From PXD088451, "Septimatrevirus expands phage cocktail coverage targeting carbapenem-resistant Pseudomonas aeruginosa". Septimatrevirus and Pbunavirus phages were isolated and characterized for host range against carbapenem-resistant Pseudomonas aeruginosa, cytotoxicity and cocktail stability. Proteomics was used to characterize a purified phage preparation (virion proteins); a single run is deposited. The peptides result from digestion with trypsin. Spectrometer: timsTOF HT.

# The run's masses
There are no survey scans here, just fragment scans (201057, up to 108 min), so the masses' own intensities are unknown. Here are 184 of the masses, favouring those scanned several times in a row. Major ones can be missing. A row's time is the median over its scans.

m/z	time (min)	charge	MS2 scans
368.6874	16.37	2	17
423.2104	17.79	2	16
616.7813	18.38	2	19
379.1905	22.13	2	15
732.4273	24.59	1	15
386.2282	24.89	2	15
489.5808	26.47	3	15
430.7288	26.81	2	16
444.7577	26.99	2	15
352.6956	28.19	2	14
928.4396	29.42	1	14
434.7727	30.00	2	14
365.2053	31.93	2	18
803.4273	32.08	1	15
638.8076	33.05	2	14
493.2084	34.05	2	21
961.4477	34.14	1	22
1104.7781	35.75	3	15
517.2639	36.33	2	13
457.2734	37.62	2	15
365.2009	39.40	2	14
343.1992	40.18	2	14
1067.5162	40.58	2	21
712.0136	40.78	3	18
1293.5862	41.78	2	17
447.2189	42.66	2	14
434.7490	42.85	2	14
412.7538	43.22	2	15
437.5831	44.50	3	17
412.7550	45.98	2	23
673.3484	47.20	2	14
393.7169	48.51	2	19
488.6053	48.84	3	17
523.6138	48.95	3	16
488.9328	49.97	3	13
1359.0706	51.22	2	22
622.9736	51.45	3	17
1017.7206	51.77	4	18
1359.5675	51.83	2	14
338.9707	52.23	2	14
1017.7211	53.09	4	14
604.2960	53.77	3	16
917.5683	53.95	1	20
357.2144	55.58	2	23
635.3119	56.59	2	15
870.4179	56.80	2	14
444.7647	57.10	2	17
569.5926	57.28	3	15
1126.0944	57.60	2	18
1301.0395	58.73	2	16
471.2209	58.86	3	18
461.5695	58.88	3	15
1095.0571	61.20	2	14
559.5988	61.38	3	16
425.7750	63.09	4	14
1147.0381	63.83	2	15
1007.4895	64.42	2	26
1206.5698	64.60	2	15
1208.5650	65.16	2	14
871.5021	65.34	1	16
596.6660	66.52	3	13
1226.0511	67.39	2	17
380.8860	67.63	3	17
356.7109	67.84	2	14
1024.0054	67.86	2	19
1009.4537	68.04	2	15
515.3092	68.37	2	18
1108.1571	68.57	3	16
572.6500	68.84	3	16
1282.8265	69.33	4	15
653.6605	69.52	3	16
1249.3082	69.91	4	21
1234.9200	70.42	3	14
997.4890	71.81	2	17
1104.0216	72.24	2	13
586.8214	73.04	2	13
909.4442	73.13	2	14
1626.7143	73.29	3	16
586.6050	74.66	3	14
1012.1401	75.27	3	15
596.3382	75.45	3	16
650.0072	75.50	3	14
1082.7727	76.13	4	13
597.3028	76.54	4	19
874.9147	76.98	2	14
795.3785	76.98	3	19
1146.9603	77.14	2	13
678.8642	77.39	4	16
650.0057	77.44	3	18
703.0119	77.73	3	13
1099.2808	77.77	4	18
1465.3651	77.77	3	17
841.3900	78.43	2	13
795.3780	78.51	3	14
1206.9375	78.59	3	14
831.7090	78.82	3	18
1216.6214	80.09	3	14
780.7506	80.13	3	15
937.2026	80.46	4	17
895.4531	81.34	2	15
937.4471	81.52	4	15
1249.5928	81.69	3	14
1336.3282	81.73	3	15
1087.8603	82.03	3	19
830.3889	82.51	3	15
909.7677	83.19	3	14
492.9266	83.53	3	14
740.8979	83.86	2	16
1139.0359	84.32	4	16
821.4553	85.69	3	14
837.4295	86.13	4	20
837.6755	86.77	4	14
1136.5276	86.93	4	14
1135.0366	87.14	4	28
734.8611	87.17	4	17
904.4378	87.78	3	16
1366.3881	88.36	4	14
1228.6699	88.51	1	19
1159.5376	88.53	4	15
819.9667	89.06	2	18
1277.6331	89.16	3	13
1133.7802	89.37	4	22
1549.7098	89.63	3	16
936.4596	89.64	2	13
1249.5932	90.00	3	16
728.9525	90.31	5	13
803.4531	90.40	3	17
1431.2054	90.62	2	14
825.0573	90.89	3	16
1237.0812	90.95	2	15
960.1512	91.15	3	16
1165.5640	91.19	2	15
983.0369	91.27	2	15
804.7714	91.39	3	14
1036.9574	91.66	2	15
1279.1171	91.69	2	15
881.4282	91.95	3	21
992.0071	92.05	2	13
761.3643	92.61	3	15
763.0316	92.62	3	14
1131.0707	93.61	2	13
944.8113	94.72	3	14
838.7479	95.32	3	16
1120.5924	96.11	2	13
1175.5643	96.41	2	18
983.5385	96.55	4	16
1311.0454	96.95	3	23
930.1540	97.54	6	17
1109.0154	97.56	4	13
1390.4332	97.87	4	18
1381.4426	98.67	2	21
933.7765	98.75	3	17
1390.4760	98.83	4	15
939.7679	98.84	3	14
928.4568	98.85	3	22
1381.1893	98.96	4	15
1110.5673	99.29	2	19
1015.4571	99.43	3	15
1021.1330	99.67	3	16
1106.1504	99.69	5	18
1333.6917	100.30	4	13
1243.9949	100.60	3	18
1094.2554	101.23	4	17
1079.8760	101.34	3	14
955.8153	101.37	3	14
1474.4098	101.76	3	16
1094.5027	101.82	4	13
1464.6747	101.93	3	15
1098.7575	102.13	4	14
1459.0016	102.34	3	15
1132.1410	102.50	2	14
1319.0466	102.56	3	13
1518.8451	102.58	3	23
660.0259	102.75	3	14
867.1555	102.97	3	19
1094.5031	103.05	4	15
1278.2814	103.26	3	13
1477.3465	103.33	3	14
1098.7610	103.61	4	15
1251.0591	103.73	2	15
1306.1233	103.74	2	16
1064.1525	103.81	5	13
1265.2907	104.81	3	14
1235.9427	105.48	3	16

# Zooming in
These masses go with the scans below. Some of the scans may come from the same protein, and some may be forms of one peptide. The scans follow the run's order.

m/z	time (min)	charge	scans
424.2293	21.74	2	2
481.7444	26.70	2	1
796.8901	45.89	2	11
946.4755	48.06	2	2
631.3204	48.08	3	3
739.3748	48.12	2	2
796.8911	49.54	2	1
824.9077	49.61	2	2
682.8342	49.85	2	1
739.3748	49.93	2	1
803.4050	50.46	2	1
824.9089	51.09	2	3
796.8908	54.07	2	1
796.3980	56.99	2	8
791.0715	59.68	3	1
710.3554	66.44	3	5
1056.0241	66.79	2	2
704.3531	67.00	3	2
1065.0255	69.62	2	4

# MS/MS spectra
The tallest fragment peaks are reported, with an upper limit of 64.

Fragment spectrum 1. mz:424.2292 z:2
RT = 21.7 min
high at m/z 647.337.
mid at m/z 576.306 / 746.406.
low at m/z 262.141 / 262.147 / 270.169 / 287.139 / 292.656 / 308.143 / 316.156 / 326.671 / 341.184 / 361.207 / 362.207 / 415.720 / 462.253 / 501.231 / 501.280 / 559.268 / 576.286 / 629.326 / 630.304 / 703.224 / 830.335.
What each peak is:
y2	262.141
y3	361.207
y4	462.253
y5	576.306
y6	647.337
y7	746.406
y5-NH3	559.268
y6-H2O	629.326
y6-NH3	630.304
precursor-NH3 2+	415.720
Putative IDs:
* TVANTVDK: 0.99
Source protein: Uncharacterized protein (A0A6M4B9K2, Pseudomonas phage Epa15)

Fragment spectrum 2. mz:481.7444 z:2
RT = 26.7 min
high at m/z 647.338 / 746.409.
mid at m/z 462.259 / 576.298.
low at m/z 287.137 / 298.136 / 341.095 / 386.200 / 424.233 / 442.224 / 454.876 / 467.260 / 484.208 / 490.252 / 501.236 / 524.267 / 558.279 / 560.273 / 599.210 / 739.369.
Compared with scan 1, this peptide measures about 115.03 Da heavier. The peaks in common include scan 1's y4, y5, y6 and y7.
What each peak is:
y4	462.259
y5	576.298
y6	647.338
y7	746.409
y8 2+	424.233
b5	501.236
b5-NH3	484.208
int ANT	287.137
Putative IDs:
* DTVANTVDK: 0.99
Source protein: Uncharacterized protein (A0A6M4B9K2, Pseudomonas phage Epa15)

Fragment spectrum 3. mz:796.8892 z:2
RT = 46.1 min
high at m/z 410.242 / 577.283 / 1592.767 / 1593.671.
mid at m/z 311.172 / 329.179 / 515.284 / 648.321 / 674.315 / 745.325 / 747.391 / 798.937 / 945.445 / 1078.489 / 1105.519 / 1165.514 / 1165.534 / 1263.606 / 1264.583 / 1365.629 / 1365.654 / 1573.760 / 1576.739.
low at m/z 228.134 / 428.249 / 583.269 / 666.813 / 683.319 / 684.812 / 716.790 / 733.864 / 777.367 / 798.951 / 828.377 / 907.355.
What each peak is:
y5	577.283
y6	648.321
y7	747.391
y10	1078.489
y11	1165.514
y11 2+	583.269
y12	1264.583
y13	1365.629
y13 2+	683.319
b2	228.134
b3	329.179
b4	428.249
b5	515.284
b7	745.325
b9	945.445
y13-H2O 2+	674.315
b3-H2O	311.172
b4-H2O	410.242
b8-H2O	828.377
precursor	1592.767
Putative IDs:
* NITVSDDTVAN[+0.9840]TVDK: 0.90
Source protein: Uncharacterized protein (A0A6M4B9K2, Pseudomonas phage Epa15)

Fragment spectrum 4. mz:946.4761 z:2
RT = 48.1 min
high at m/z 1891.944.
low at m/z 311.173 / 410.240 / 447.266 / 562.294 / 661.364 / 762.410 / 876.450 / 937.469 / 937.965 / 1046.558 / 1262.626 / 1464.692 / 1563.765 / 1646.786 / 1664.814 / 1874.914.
Relative to scan 3, this peptide measures about 299.17 Da heavier. Shifted by that mass: that scan's y5 to 876.450 (y7 here), y7 to 1046.558 (y9 here), y11 to 1464.692 (y13 here), y12 to 1563.765 (y14 here), y13 to 1664.814 (y15 here).
What each peak is:
y3	447.266
y4	562.294
y5	661.364
y6	762.410
y7	876.450
y9	1046.558
y11	1262.626
y13	1464.692
y14	1563.765
y15	1664.814
y15-H2O	1646.786
b3-H2O	311.173
b4-H2O	410.240
precursor-H2O 2+	937.469
precursor-NH3 2+	937.965
precursor	1891.944
Putative IDs:
* NITVSDDTVANTVDK[+57.0215]SR: 0.70
* other: 0.30
Source protein: Uncharacterized protein (A0A6M4B9K2, Pseudomonas phage Epa15), if the peptide is right

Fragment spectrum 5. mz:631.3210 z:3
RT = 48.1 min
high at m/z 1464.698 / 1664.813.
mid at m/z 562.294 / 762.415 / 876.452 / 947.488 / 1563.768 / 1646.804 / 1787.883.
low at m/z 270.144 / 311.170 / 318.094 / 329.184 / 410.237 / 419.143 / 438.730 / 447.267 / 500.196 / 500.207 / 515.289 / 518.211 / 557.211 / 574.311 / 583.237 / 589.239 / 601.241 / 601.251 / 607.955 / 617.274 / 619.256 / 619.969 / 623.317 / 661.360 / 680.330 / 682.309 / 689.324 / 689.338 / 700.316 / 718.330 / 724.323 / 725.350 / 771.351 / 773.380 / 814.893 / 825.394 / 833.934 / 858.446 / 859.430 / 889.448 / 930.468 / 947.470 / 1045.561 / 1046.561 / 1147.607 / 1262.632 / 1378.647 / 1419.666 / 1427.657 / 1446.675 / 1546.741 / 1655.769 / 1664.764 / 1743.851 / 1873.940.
Relative to scan 3, the neutral mass is about 299.18 Da heavier. The peaks in common include that scan's b3 and b5. Shifted by that mass: scan 3's y5 to 876.452 (y7 here), y6 to 947.488 (y8 here), y7 to 1046.561 (y9 here), y11 to 1464.698 (y13 here), y12 to 1563.768 (y14 here).
What each peak is:
y3	447.267
y4	562.294
y5	661.360
y6	762.415
y7	876.452
y7 2+	438.730
y8	947.488
y9	1046.561
y10	1147.607
y10 2+	574.311
y11	1262.632
y12 2+	689.338
y13	1464.698
y14	1563.768
y15	1664.813
y16 2+	889.448
b3	329.184
b5	515.289
b16 2+	859.430
y7-H2O	858.446
y8-NH3	930.468
y11-NH3 2+	623.317
y12-H2O 2+	680.330
y13-H2O	1446.675
y13-NH3 2+	724.323
y14-NH3	1546.741
y14-H2O 2+	773.380
y15-H2O	1646.804
b3-H2O	311.170
b4-H2O	410.237
b14-H2O	1427.657
int SDD	318.094
int SDDT	419.143
Putative IDs:
* NITVSDDTVANTVDK[+57.0215]SR: 0.60
* other: 0.40
Source protein: Uncharacterized protein (A0A6M4B9K2, Pseudomonas phage Epa15), if the peptide is right

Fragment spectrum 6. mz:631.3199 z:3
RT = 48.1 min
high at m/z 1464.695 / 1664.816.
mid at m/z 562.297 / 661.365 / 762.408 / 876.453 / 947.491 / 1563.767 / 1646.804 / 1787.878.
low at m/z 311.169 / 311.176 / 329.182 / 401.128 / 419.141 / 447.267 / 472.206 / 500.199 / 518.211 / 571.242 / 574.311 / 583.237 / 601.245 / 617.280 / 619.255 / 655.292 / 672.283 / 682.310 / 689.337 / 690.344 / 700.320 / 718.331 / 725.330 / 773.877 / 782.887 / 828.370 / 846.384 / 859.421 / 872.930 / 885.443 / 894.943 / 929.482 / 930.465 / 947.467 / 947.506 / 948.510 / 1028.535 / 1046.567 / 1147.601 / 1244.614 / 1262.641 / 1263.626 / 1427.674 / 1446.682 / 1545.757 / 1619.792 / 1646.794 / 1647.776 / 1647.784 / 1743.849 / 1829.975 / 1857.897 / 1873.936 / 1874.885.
Relative to scan 3, the neutral mass is about 299.17 Da heavier. The peaks in common include scan 3's b3. Moved by the same mass: that scan's y5 to 876.453 (y7 here), y6 to 947.491 (y8 here), y7 to 1046.567 (y9 here), y11 to 1464.695 (y13 here), y12 to 1563.767 (y14 here).
What each peak is:
y3	447.267
y4	562.297
y5	661.365
y6	762.408
y7	876.453
y8	947.491
y9	1046.567
y10	1147.601
y10 2+	574.311
y11	1262.641
y12 2+	689.337
y13	1464.695
y14	1563.767
y15	1664.816
b3	329.182
b8	846.384
b16 2+	859.421
y8-H2O	929.482
y8-NH3	930.465
y9-H2O	1028.535
y11-H2O	1244.614
y13-H2O	1446.682
y14-H2O	1545.757
y14-NH3 2+	773.877
y15-H2O	1646.794
y15-NH3	1647.784
b3-H2O	311.169
b8-H2O	828.370
b14-H2O	1427.674
int SDDT	419.141
Putative IDs:
* NITVSDDTVANTVDK[+57.0215]SR: 0.70
* other: 0.30
Source protein: Uncharacterized protein (A0A6M4B9K2, Pseudomonas phage Epa15), if the peptide is right

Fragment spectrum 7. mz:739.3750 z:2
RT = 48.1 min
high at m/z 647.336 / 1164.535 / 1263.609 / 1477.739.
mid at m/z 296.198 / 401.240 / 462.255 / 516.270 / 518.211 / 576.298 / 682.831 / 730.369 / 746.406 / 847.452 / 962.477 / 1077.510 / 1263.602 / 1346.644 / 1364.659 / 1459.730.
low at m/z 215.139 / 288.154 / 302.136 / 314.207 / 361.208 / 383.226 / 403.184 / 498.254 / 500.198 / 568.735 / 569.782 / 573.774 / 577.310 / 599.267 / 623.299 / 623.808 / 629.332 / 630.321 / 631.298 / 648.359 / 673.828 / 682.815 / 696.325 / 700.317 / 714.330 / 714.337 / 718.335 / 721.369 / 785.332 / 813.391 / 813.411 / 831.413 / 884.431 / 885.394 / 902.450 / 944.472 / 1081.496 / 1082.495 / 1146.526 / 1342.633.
Compared with scan 2, the neutral mass is about 515.26 Da heavier. Shared peaks include that scan's y4, y5, y6 and y7.
What each peak is:
y3	361.208
y4	462.255
y5	576.298
y6	647.336
y7	746.406
y8	847.452
y9	962.477
y10	1077.510
y11	1164.535
y12	1263.609
y13	1364.659
y13 2+	682.831
b2	215.139
b3	314.207
b4	401.240
b5	516.270
b6	631.298
b8	831.413
b9	902.450
y6-H2O	629.332
y6-NH3	630.321
y9-H2O	944.472
y11-H2O	1146.526
y11-H2O 2+	573.774
y12-H2O 2+	623.299
y13-H2O	1346.644
y13-H2O 2+	673.828
b3-H2O	296.198
b4-H2O	383.226
b5-H2O	498.254
b7-H2O	714.330
b8-H2O	813.391
b9-H2O	884.431
precursor-H2O 2+	730.369
precursor	1477.739
int TVS	288.154
int VSD	302.136
int TVSD	403.184
Putative IDs:
* ITVSDDTVANTVDK: 0.99
Source protein: Uncharacterized protein (A0A6M4B9K2, Pseudomonas phage Epa15)

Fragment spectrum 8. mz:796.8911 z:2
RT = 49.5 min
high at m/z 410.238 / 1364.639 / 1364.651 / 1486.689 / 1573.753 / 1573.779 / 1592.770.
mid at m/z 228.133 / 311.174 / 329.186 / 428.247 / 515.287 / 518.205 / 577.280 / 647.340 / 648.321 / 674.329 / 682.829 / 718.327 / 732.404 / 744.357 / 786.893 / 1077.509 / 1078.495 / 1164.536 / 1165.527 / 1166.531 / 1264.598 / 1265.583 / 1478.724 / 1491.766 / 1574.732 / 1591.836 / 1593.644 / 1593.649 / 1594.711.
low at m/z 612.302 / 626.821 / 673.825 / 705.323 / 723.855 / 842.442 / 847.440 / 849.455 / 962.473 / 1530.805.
Same precursor as scan 3, but 3 min later. Recurring here: that scan's b3, b4, b5, y5, y6, y10, y11 and y12.
What each peak is:
y5	577.280
y6	648.321
y10	1078.495
y11	1165.527
y12	1264.598
y14	1478.724
b2	228.133
b3	329.186
b4	428.247
b5	515.287
y13-H2O 2+	674.329
b3-H2O	311.174
b4-H2O	410.238
b6-H2O	612.302
precursor	1592.770
y11 isotope	1166.531
Putative IDs:
* NITVSDDTVAN[+0.9840]TVDK: 0.55
* NITVSDDTVANTVDK as its M+1 isotope: 0.40
A deamidated peptide is hard to tell from a heavier isotope of the unmodified one.
Source protein: Uncharacterized protein (A0A6M4B9K2, Pseudomonas phage Epa15)

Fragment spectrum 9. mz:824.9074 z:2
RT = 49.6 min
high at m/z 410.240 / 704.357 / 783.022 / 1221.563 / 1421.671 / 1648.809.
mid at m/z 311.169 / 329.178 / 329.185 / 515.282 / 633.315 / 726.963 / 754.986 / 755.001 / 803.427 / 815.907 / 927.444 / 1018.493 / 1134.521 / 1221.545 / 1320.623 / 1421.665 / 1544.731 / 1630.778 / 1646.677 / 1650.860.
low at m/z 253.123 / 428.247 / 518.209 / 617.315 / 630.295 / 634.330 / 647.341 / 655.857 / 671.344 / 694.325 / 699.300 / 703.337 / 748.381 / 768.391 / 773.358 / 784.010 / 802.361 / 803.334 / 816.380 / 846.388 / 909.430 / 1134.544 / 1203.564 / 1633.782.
What each peak is:
y5	633.315
y6	704.357
y7	803.427
y10	1134.521
y11	1221.563
y12	1320.623
y13	1421.671
b3	329.185
b4	428.247
b5	515.282
b8	846.388
y11-H2O	1203.564
b3-H2O	311.169
b4-H2O	410.240
b9-H2O	927.444
precursor-H2O 2+	815.907
precursor-NH3 2+	816.380
precursor	1648.809
Putative IDs:
* NITVSDDTVANTVD[+57.0215]K: 0.40
* NITVSDDTVANTVDK[+57.0215]: 0.35
* other: 0.25
These differ only in where the modification sits.
Source protein: Uncharacterized protein (A0A6M4B9K2, Pseudomonas phage Epa15), if the peptide is right

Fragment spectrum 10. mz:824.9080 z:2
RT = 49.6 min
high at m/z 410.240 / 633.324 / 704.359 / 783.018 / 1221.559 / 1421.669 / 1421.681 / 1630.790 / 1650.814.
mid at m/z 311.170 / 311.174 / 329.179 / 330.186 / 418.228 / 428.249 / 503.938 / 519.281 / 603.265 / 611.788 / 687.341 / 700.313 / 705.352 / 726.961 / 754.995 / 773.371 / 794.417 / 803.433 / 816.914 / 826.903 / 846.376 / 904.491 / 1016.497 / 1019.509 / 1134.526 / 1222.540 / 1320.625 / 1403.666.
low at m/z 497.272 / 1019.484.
What each peak is:
y3	418.228
y4	519.281
y5	633.324
y6	704.359
y7	803.433
y8	904.491
y9	1019.509
y10	1134.526
y11	1221.559
y12	1320.625
y13	1421.681
b3	329.179
b4	428.249
b8	846.376
b10	1016.497
y6-NH3	687.341
y13-H2O	1403.666
b3-H2O	311.170
b4-H2O	410.240
b5-H2O	497.272
Putative IDs:
* NITVSDDTVANTVD[+57.0215]K: 0.40
* NITVSDDTVANTVDK[+57.0215]: 0.35
* other: 0.25
These differ only in where the modification sits.
Source protein: Uncharacterized protein (A0A6M4B9K2, Pseudomonas phage Epa15), if the peptide is right

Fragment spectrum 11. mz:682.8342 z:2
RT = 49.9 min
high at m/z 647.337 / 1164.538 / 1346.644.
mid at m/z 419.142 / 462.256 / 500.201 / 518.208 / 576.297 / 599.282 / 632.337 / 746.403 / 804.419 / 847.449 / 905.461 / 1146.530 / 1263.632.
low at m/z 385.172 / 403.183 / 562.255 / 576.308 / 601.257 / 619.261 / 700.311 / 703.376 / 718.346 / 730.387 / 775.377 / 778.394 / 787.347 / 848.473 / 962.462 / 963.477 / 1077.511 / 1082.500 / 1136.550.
Against scan 7, the neutral mass is about 113.08 Da lighter. Recurring here: that scan's y4, y5, y6, y7, y8, y10 and y11. Moved by the same mass: scan 7's b5 to 403.183 (b4 here), b6 to 518.208 (b5 here).
What each peak is:
y4	462.256
y5	576.297
y6	647.337
y7	746.403
y8	847.449
y10	1077.511
y11	1164.538
b4	403.183
b5	518.208
b6	619.261
y11-H2O	1146.530
b4-H2O	385.172
b5-H2O	500.201
b7-H2O	700.311
int SDDT	419.142
Putative IDs:
* TVSDDTVANTVDK: 0.99
Source protein: Uncharacterized protein (A0A6M4B9K2, Pseudomonas phage Epa15)

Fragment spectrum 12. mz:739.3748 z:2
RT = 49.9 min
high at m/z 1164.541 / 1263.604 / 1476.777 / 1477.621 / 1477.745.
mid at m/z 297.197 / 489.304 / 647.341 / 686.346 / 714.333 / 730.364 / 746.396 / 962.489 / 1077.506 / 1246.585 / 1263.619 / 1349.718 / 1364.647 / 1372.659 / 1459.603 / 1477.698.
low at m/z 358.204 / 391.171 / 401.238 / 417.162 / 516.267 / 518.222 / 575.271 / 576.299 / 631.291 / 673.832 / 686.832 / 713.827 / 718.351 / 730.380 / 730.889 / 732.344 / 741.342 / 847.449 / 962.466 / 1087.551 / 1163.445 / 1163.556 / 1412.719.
The same precursor as scan 7, but 2 min later. Shared peaks include that scan's y6, y7, y8, y9, y10, y11, y12 and y13.
What each peak is:
y5	576.299
y6	647.341
y7	746.396
y8	847.449
y9	962.489
y10	1077.506
y11	1164.541
y12	1263.604
y13	1364.647
b4	401.238
b5	516.267
b6	631.291
b7	732.344
y12-NH3	1246.585
y13-H2O 2+	673.832
b7-H2O	714.333
precursor-H2O 2+	730.364
precursor	1477.745
int VSDD	417.162
Putative IDs:
* ITVSDDTVANTVDK: 0.99
Source protein: Uncharacterized protein (A0A6M4B9K2, Pseudomonas phage Epa15)

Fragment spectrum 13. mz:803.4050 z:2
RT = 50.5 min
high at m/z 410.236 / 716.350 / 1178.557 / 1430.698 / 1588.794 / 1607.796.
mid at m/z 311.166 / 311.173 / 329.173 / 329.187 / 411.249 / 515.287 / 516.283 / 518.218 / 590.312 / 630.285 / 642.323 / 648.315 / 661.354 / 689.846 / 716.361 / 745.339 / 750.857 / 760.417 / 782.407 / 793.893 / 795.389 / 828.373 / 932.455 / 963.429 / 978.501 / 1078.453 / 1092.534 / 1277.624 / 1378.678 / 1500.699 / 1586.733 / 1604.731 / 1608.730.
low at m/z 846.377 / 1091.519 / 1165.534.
What each peak is: none
Putative IDs: no reliable match

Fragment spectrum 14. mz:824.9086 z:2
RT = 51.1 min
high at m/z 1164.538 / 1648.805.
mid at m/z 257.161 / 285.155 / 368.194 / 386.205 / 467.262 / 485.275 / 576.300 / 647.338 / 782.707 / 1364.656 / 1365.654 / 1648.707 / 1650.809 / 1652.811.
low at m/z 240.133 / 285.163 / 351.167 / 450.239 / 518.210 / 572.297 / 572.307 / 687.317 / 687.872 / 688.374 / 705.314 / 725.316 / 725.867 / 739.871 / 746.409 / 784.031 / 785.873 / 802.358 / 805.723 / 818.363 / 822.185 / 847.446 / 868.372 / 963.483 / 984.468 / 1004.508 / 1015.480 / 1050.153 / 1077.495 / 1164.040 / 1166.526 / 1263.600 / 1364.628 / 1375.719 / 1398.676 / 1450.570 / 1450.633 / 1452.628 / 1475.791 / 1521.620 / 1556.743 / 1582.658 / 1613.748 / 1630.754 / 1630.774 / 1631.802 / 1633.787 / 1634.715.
Compared with scan 7, the neutral mass is about 171.07 Da heavier. The peaks in common include that scan's y5, y6, y7, y8, y10, y11, y12 and y13. Moved by the same mass: scan 7's b2 to 386.205 (b3 here), b3 to 485.275 (b4 here), b4 to 572.307 (b5 here), b6 to 802.358 (b7 here).
What each peak is:
y5	576.300
y6	647.338
y7	746.409
y8	847.446
y10	1077.495
y11	1164.538
y12	1263.600
y13	1364.656
b2	285.155
b3	386.205
b4	485.275
b5	572.307
b7	802.358
b3-H2O	368.194
b4-H2O	467.262
b9-H2O	984.468
a2	257.161
precursor	1648.805
y13 isotope	1365.654
Putative IDs:
* [+57.0215]-NITVSDDTVANTVDK: 0.70
* other: 0.30
Source protein: Uncharacterized protein (A0A6M4B9K2, Pseudomonas phage Epa15), if the peptide is right

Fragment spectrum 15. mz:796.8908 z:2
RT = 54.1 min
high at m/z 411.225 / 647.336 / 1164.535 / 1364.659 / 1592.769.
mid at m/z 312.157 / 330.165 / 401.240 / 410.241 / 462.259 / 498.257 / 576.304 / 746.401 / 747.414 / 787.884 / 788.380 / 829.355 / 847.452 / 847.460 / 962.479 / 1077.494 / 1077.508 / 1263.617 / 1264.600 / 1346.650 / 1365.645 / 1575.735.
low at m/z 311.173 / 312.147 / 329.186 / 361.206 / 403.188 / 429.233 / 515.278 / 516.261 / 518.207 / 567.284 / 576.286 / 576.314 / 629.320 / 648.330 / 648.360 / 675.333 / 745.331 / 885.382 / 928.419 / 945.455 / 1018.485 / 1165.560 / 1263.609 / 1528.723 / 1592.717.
Compared with scan 7, the neutral mass is about 115.03 Da heavier. The peaks in common include that scan's y6, y7, y8, y9, y10, y11, y12 and y13. Shifted by that mass: that scan's b2 to 330.165 (b3 here), b3 to 429.233 (b4 here), b4 to 516.261 (b5 here).
What each peak is:
y3	361.206
y4	462.259
y5	576.304
y6	647.336
y7	746.401
y8	847.452
y9	962.479
y10	1077.508
y11	1164.535
y12	1263.609
y13	1364.659
b3	330.165
b4	429.233
b5	516.261
y6-H2O	629.320
y9-NH3	945.455
y13-H2O	1346.650
b3-H2O	312.157
b4-H2O	411.225
b5-H2O	498.257
b8-H2O	829.355
b9-H2O	928.419
a4	401.240
precursor-H2O 2+	787.884
precursor-NH3 2+	788.380
precursor	1592.769
Putative IDs:
* N[+0.9840]ITVSDDTVANTVDK: 0.90
* NITVSDDTVANTVDK as its M+1 isotope: 0.10
A deamidated peptide is hard to tell from a heavier isotope of the unmodified one.
Source protein: Uncharacterized protein (A0A6M4B9K2, Pseudomonas phage Epa15)

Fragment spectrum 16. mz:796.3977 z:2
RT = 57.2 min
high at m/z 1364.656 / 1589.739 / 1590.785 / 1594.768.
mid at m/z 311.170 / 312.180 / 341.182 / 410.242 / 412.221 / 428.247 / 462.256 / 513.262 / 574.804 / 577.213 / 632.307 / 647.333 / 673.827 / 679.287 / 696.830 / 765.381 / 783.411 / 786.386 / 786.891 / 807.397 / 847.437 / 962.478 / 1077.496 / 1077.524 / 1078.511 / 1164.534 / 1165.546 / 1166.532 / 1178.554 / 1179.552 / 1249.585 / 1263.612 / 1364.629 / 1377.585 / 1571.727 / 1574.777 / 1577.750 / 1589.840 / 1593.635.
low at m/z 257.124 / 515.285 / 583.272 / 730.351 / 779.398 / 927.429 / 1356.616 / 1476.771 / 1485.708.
Relative to scan 3, this peptide measures about 0.98 Da lighter. Shared peaks include scan 3's b4 and b5. Shifted by that mass: that scan's y6 to 647.333, y10 to 1077.496, y11 to 1164.534, y12 to 1263.612, y13 to 1364.656.
What each peak is:
y4	462.256
y6	647.333
y8	847.437
y9	962.478
y10	1077.496
y11	1164.534
y12	1263.612
y12 2+	632.307
y13	1364.656
b4	428.247
b5	515.285
y13-H2O 2+	673.827
b3-H2O	311.170
b4-H2O	410.242
b9-H2O	927.429
y11 isotope	1165.546
Putative IDs:
* NITVSDDTVANTVDK: 0.99
Source protein: Uncharacterized protein (A0A6M4B9K2, Pseudomonas phage Epa15)

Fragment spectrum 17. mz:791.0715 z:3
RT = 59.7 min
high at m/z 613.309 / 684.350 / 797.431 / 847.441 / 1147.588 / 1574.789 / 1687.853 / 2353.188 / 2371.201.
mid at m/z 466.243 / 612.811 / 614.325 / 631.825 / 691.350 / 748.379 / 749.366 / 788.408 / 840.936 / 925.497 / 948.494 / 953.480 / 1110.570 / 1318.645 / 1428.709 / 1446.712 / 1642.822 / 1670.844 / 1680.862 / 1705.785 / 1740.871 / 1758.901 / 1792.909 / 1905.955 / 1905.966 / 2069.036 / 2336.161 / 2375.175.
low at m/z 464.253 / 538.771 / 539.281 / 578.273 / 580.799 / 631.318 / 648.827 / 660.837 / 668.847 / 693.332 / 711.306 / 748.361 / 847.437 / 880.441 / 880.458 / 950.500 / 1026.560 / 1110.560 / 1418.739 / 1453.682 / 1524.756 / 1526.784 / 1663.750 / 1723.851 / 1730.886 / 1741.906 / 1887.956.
What each peak is:
y3	466.243
y4	613.309
y5	684.350
y6	797.431
y7	925.497
y9	1110.570
y10 2+	612.811
y13	1524.756
y15	1680.862
y15 2+	840.936
b5	578.273
b6	691.350
b7	748.379
b8	847.441
b9	948.494
b10 2+	538.771
b11	1147.588
b12 2+	631.318
b13	1318.645
b14	1446.712
b15	1574.789
b16	1687.853
b17	1758.901
b18	1905.955
b18 2+	953.480
b19	2069.036
b14-H2O	1428.709
b16-NH3	1670.844
b17-H2O	1740.871
b18-H2O	1887.956
a17	1730.886
precursor	2371.201
b12 2+ isotope	631.825
Putative IDs:
* SRGNYIGVTQANGQQLAFYQR: 0.99
Source protein: Uncharacterized protein (A0A6M4B9K2, Pseudomonas phage Epa15)

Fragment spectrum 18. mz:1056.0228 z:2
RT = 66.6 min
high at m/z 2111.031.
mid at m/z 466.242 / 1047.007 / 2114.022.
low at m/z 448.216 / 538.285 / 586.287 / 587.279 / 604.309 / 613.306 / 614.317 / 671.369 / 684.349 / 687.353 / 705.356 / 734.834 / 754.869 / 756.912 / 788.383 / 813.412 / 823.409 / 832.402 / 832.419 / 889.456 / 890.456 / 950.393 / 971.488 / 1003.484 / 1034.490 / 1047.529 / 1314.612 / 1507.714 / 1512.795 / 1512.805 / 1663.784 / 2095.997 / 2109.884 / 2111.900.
What each peak is:
y3	466.242
y4	613.306
y5	684.349
y13	1507.714
y15 2+	832.419
b4	448.216
b6	604.309
b7	705.356
b13	1314.612
y15-H2O 2+	823.409
b6-H2O	586.287
b6-NH3	587.279
b7-H2O	687.353
precursor-H2O 2+	1047.007
precursor	2111.031
Putative IDs:
* GNYIGVTQANGQQ[-17.0265]LAFYQR: 0.20
* GNYIGVTQAN[-17.0265]GQQLAFYQR: 0.10
* other: 0.70
These differ only in where the modification sits.
Source protein: Uncharacterized protein (A0A6M4B9K2, Pseudomonas phage Epa15), if the peptide is right

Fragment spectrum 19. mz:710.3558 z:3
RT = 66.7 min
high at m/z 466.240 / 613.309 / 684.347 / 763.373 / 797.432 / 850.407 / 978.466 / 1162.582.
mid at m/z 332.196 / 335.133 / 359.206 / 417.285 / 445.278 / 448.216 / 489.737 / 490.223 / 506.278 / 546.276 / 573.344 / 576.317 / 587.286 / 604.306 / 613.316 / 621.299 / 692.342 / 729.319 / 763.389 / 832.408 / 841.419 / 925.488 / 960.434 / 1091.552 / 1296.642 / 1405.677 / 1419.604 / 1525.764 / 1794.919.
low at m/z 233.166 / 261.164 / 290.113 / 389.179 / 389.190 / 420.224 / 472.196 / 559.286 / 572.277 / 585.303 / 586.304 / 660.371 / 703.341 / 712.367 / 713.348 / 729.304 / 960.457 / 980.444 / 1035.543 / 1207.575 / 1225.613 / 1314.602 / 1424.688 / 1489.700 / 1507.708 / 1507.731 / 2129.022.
Against scan 17, the neutral mass is about 242.15 Da lighter. The peaks in common include scan 17's y3, y4, y5, y6 and y7.
What each peak is:
y3	466.240
y4	613.309
y5	684.347
y6	797.432
y7	925.488
y10	1225.613
y11	1296.642
y12	1424.688
y13 2+	763.373
y15 2+	841.419
y16	1794.919
b3	335.133
b4	448.216
b6	604.306
y13-H2O	1507.731
y15-H2O 2+	832.408
b6-H2O	586.304
b6-NH3	587.286
b13-H2O	1314.602
a4	420.224
a6	576.317
int LAF	332.196
Putative IDs:
* GNYIGVTQAN[+0.9840]GQQLAFYQR: 0.95
Source protein: Uncharacterized protein (A0A6M4B9K2, Pseudomonas phage Epa15)

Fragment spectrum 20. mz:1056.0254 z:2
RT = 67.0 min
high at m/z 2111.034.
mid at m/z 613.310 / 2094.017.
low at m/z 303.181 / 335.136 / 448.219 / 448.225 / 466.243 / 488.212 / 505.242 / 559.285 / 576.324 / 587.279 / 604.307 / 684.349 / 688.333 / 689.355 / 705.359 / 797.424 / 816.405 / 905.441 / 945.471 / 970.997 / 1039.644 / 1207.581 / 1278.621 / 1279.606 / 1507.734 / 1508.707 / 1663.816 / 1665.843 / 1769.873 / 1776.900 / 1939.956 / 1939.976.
What each peak is:
y2	303.181
y3	466.243
y4	613.310
y5	684.349
y6	797.424
y10	1207.581
y11	1278.621
y13	1507.734
y15	1663.816
y16	1776.900
y17	1939.956
b3	335.136
b4	448.219
b5	505.242
b6	604.307
b7	705.359
b5-NH3	488.212
b6-NH3	587.279
b7-NH3	688.333
b8-NH3	816.405
precursor	2111.034
Putative IDs:
* GNYIGVTQAN[-17.0265]GQQLAFYQR: 0.40
* GNYIGVTQANGQQ[-17.0265]LAFYQR: 0.15
* GNYIGVTQANGQ[-17.0265]QLAFYQR: 0.15
* other: 0.30
These differ only in where the modification sits.
Source protein: Uncharacterized protein (A0A6M4B9K2, Pseudomonas phage Epa15), if the peptide is right

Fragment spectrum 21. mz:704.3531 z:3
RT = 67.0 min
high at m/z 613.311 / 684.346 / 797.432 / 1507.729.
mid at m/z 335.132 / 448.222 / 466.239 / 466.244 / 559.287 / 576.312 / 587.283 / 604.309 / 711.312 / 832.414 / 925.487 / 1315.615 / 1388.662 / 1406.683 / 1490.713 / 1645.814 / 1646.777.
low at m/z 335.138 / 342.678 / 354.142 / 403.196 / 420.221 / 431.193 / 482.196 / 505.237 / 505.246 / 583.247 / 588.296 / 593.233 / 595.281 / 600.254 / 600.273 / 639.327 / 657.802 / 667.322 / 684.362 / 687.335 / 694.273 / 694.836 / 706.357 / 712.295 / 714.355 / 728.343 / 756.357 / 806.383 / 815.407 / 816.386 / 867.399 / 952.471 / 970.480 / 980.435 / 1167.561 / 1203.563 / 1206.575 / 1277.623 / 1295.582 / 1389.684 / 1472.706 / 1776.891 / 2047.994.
What each peak is:
y3	466.239
y4	613.311
y5	684.346
y5 2+	342.678
y6	797.432
y7	925.487
y12	1406.683
y13	1507.729
y15 2+	832.414
y16	1776.891
y17 2+	970.480
b3	335.132
b4	448.222
b5	505.237
b6	604.309
b16	1645.814
y5-NH3	667.322
y13-NH3	1490.713
y15-NH3	1646.777
b4-NH3	431.193
b6-NH3	587.283
b7-H2O	687.335
b8-H2O	815.407
b8-NH3	816.386
a4	420.221
a6	576.312
int QAN[-17.0265]G	354.142
Putative IDs:
* GNYIGVTQAN[-17.0265]GQQLAFYQR: 0.50
* GNYIGVTQANGQ[-17.0265]QLAFYQR: 0.20
* other: 0.30
These differ only in where the modification sits.
Source protein: Uncharacterized protein (A0A6M4B9K2, Pseudomonas phage Epa15), if the peptide is right

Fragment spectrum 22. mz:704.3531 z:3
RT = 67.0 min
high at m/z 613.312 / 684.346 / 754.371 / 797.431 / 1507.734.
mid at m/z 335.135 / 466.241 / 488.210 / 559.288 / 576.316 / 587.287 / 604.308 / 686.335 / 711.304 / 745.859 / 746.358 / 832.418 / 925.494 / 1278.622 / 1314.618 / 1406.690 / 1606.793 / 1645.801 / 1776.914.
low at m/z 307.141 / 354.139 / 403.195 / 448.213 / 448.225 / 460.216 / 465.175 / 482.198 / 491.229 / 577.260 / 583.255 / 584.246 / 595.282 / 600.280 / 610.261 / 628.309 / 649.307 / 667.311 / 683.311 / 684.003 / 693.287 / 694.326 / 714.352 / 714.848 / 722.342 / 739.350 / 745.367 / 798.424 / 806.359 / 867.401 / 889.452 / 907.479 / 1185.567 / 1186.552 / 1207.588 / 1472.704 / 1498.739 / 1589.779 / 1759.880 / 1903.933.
Relative to scan 19, the neutral mass is about 18.01 Da lighter. Recurring here: that scan's b3, b4, b6, y3, y4, y5, y6 and y7. Shifted by that mass, divided by the ion's charge: scan 19's y10 to 1207.588, y11 to 1278.622, y12 to 1406.690, y13 2+ to 754.371, y15 2+ to 832.418.
What each peak is:
y3	466.241
y4	613.312
y5	684.346
y6	797.431
y7	925.494
y10	1207.588
y11	1278.622
y12	1406.690
y13	1507.734
y13 2+	754.371
y14	1606.793
y15 2+	832.418
y16	1776.914
b3	335.135
b4	448.213
b6	604.308
b12	1186.552
b13	1314.618
b15	1498.739
b16	1645.801
y5-NH3	667.311
y13-H2O 2+	745.367
y13-NH3 2+	745.859
y14-NH3	1589.779
y16-NH3	1759.880
b5-NH3	488.210
b6-NH3	587.287
a3	307.141
a6	576.316
int QAN[-17.0265]G	354.139
y13-NH3 2+ isotope	746.358
Putative IDs:
* GNYIGVTQAN[-17.0265]GQQLAFYQR: 0.50
* GNYIGVTQANGQ[-17.0265]QLAFYQR: 0.20
* other: 0.30
These differ only in where the modification sits.
Source protein: Uncharacterized protein (A0A6M4B9K2, Pseudomonas phage Epa15), if the peptide is right

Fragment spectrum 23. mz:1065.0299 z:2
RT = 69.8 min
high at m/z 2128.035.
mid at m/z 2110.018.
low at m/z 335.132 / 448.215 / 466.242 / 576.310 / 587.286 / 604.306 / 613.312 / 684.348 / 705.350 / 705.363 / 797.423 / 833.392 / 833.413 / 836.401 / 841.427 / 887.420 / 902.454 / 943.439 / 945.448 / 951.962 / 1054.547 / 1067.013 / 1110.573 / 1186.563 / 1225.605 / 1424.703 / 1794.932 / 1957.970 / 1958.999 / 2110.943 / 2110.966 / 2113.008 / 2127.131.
The same neutral mass as scan 19, in a different charge state, but 3 min later. Recurring here: scan 19's y3, y4, y5, y6, y10, y12, y15 2+ and y16.
What each peak is:
y3	466.242
y4	613.312
y5	684.348
y6	797.423
y9	1110.573
y10	1225.605
y12	1424.703
y15 2+	841.427
y16	1794.932
y17	1957.970
b3	335.132
b4	448.215
b6	604.306
b7	705.363
b8	833.413
b6-NH3	587.286
b9-NH3	887.420
b12-H2O	1186.563
Putative IDs:
* GNYIGVTQAN[+0.9840]GQQLAFYQR: 0.95
Source protein: Uncharacterized protein (A0A6M4B9K2, Pseudomonas phage Epa15)

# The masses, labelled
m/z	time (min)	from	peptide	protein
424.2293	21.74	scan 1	TVANTVDK	Uncharacterized protein (A0A6M4B9K2)
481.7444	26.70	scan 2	DTVANTVDK	Uncharacterized protein (A0A6M4B9K2)
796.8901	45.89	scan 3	NITVSDDTVAN[+0.9840]TVDK	Uncharacterized protein (A0A6M4B9K2)
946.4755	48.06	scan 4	NITVSDDTVANTVDK[+57.0215]SR (uncertain)	Uncharacterized protein (A0A6M4B9K2), if the peptide is right
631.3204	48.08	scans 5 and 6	NITVSDDTVANTVDK[+57.0215]SR (uncertain)	Uncharacterized protein (A0A6M4B9K2), if the peptide is right
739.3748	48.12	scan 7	ITVSDDTVANTVDK	Uncharacterized protein (A0A6M4B9K2)
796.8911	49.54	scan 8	NITVSDDTVAN[+0.9840]TVDK (uncertain)	Uncharacterized protein (A0A6M4B9K2)
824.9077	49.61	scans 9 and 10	NITVSDDTVANTVD[+57.0215]K (only a guess)	Uncharacterized protein (A0A6M4B9K2), if the peptide is right
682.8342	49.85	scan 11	TVSDDTVANTVDK	Uncharacterized protein (A0A6M4B9K2)
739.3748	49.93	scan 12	ITVSDDTVANTVDK	Uncharacterized protein (A0A6M4B9K2)
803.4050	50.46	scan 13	unknown	-
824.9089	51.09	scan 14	[+57.0215]-NITVSDDTVANTVDK (uncertain)	Uncharacterized protein (A0A6M4B9K2), if the peptide is right
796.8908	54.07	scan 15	N[+0.9840]ITVSDDTVANTVDK	Uncharacterized protein (A0A6M4B9K2)
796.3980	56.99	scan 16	NITVSDDTVANTVDK	Uncharacterized protein (A0A6M4B9K2)
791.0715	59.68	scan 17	SRGNYIGVTQANGQQLAFYQR	Uncharacterized protein (A0A6M4B9K2)
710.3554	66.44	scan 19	GNYIGVTQAN[+0.9840]GQQLAFYQR	Uncharacterized protein (A0A6M4B9K2)
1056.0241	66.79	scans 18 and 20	GNYIGVTQAN[-17.0265]GQQLAFYQR (only a guess)	Uncharacterized protein (A0A6M4B9K2), if the peptide is right
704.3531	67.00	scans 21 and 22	GNYIGVTQAN[-17.0265]GQQLAFYQR (uncertain)	Uncharacterized protein (A0A6M4B9K2), if the peptide is right
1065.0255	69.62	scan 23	GNYIGVTQAN[+0.9840]GQQLAFYQR	Uncharacterized protein (A0A6M4B9K2)

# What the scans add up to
- Scans 1, 2, 3, 7, 8, 11, 12, 15, 16, 17, 19 and 23: 7 peptides of Uncharacterized protein (A0A6M4B9K2, Pseudomonas phage Epa15). These scans cover residues 298-333 of its 475 residues. Scans 4, 5, 6, 9, 10, 14, 18, 20, 21 and 22 may belong here too.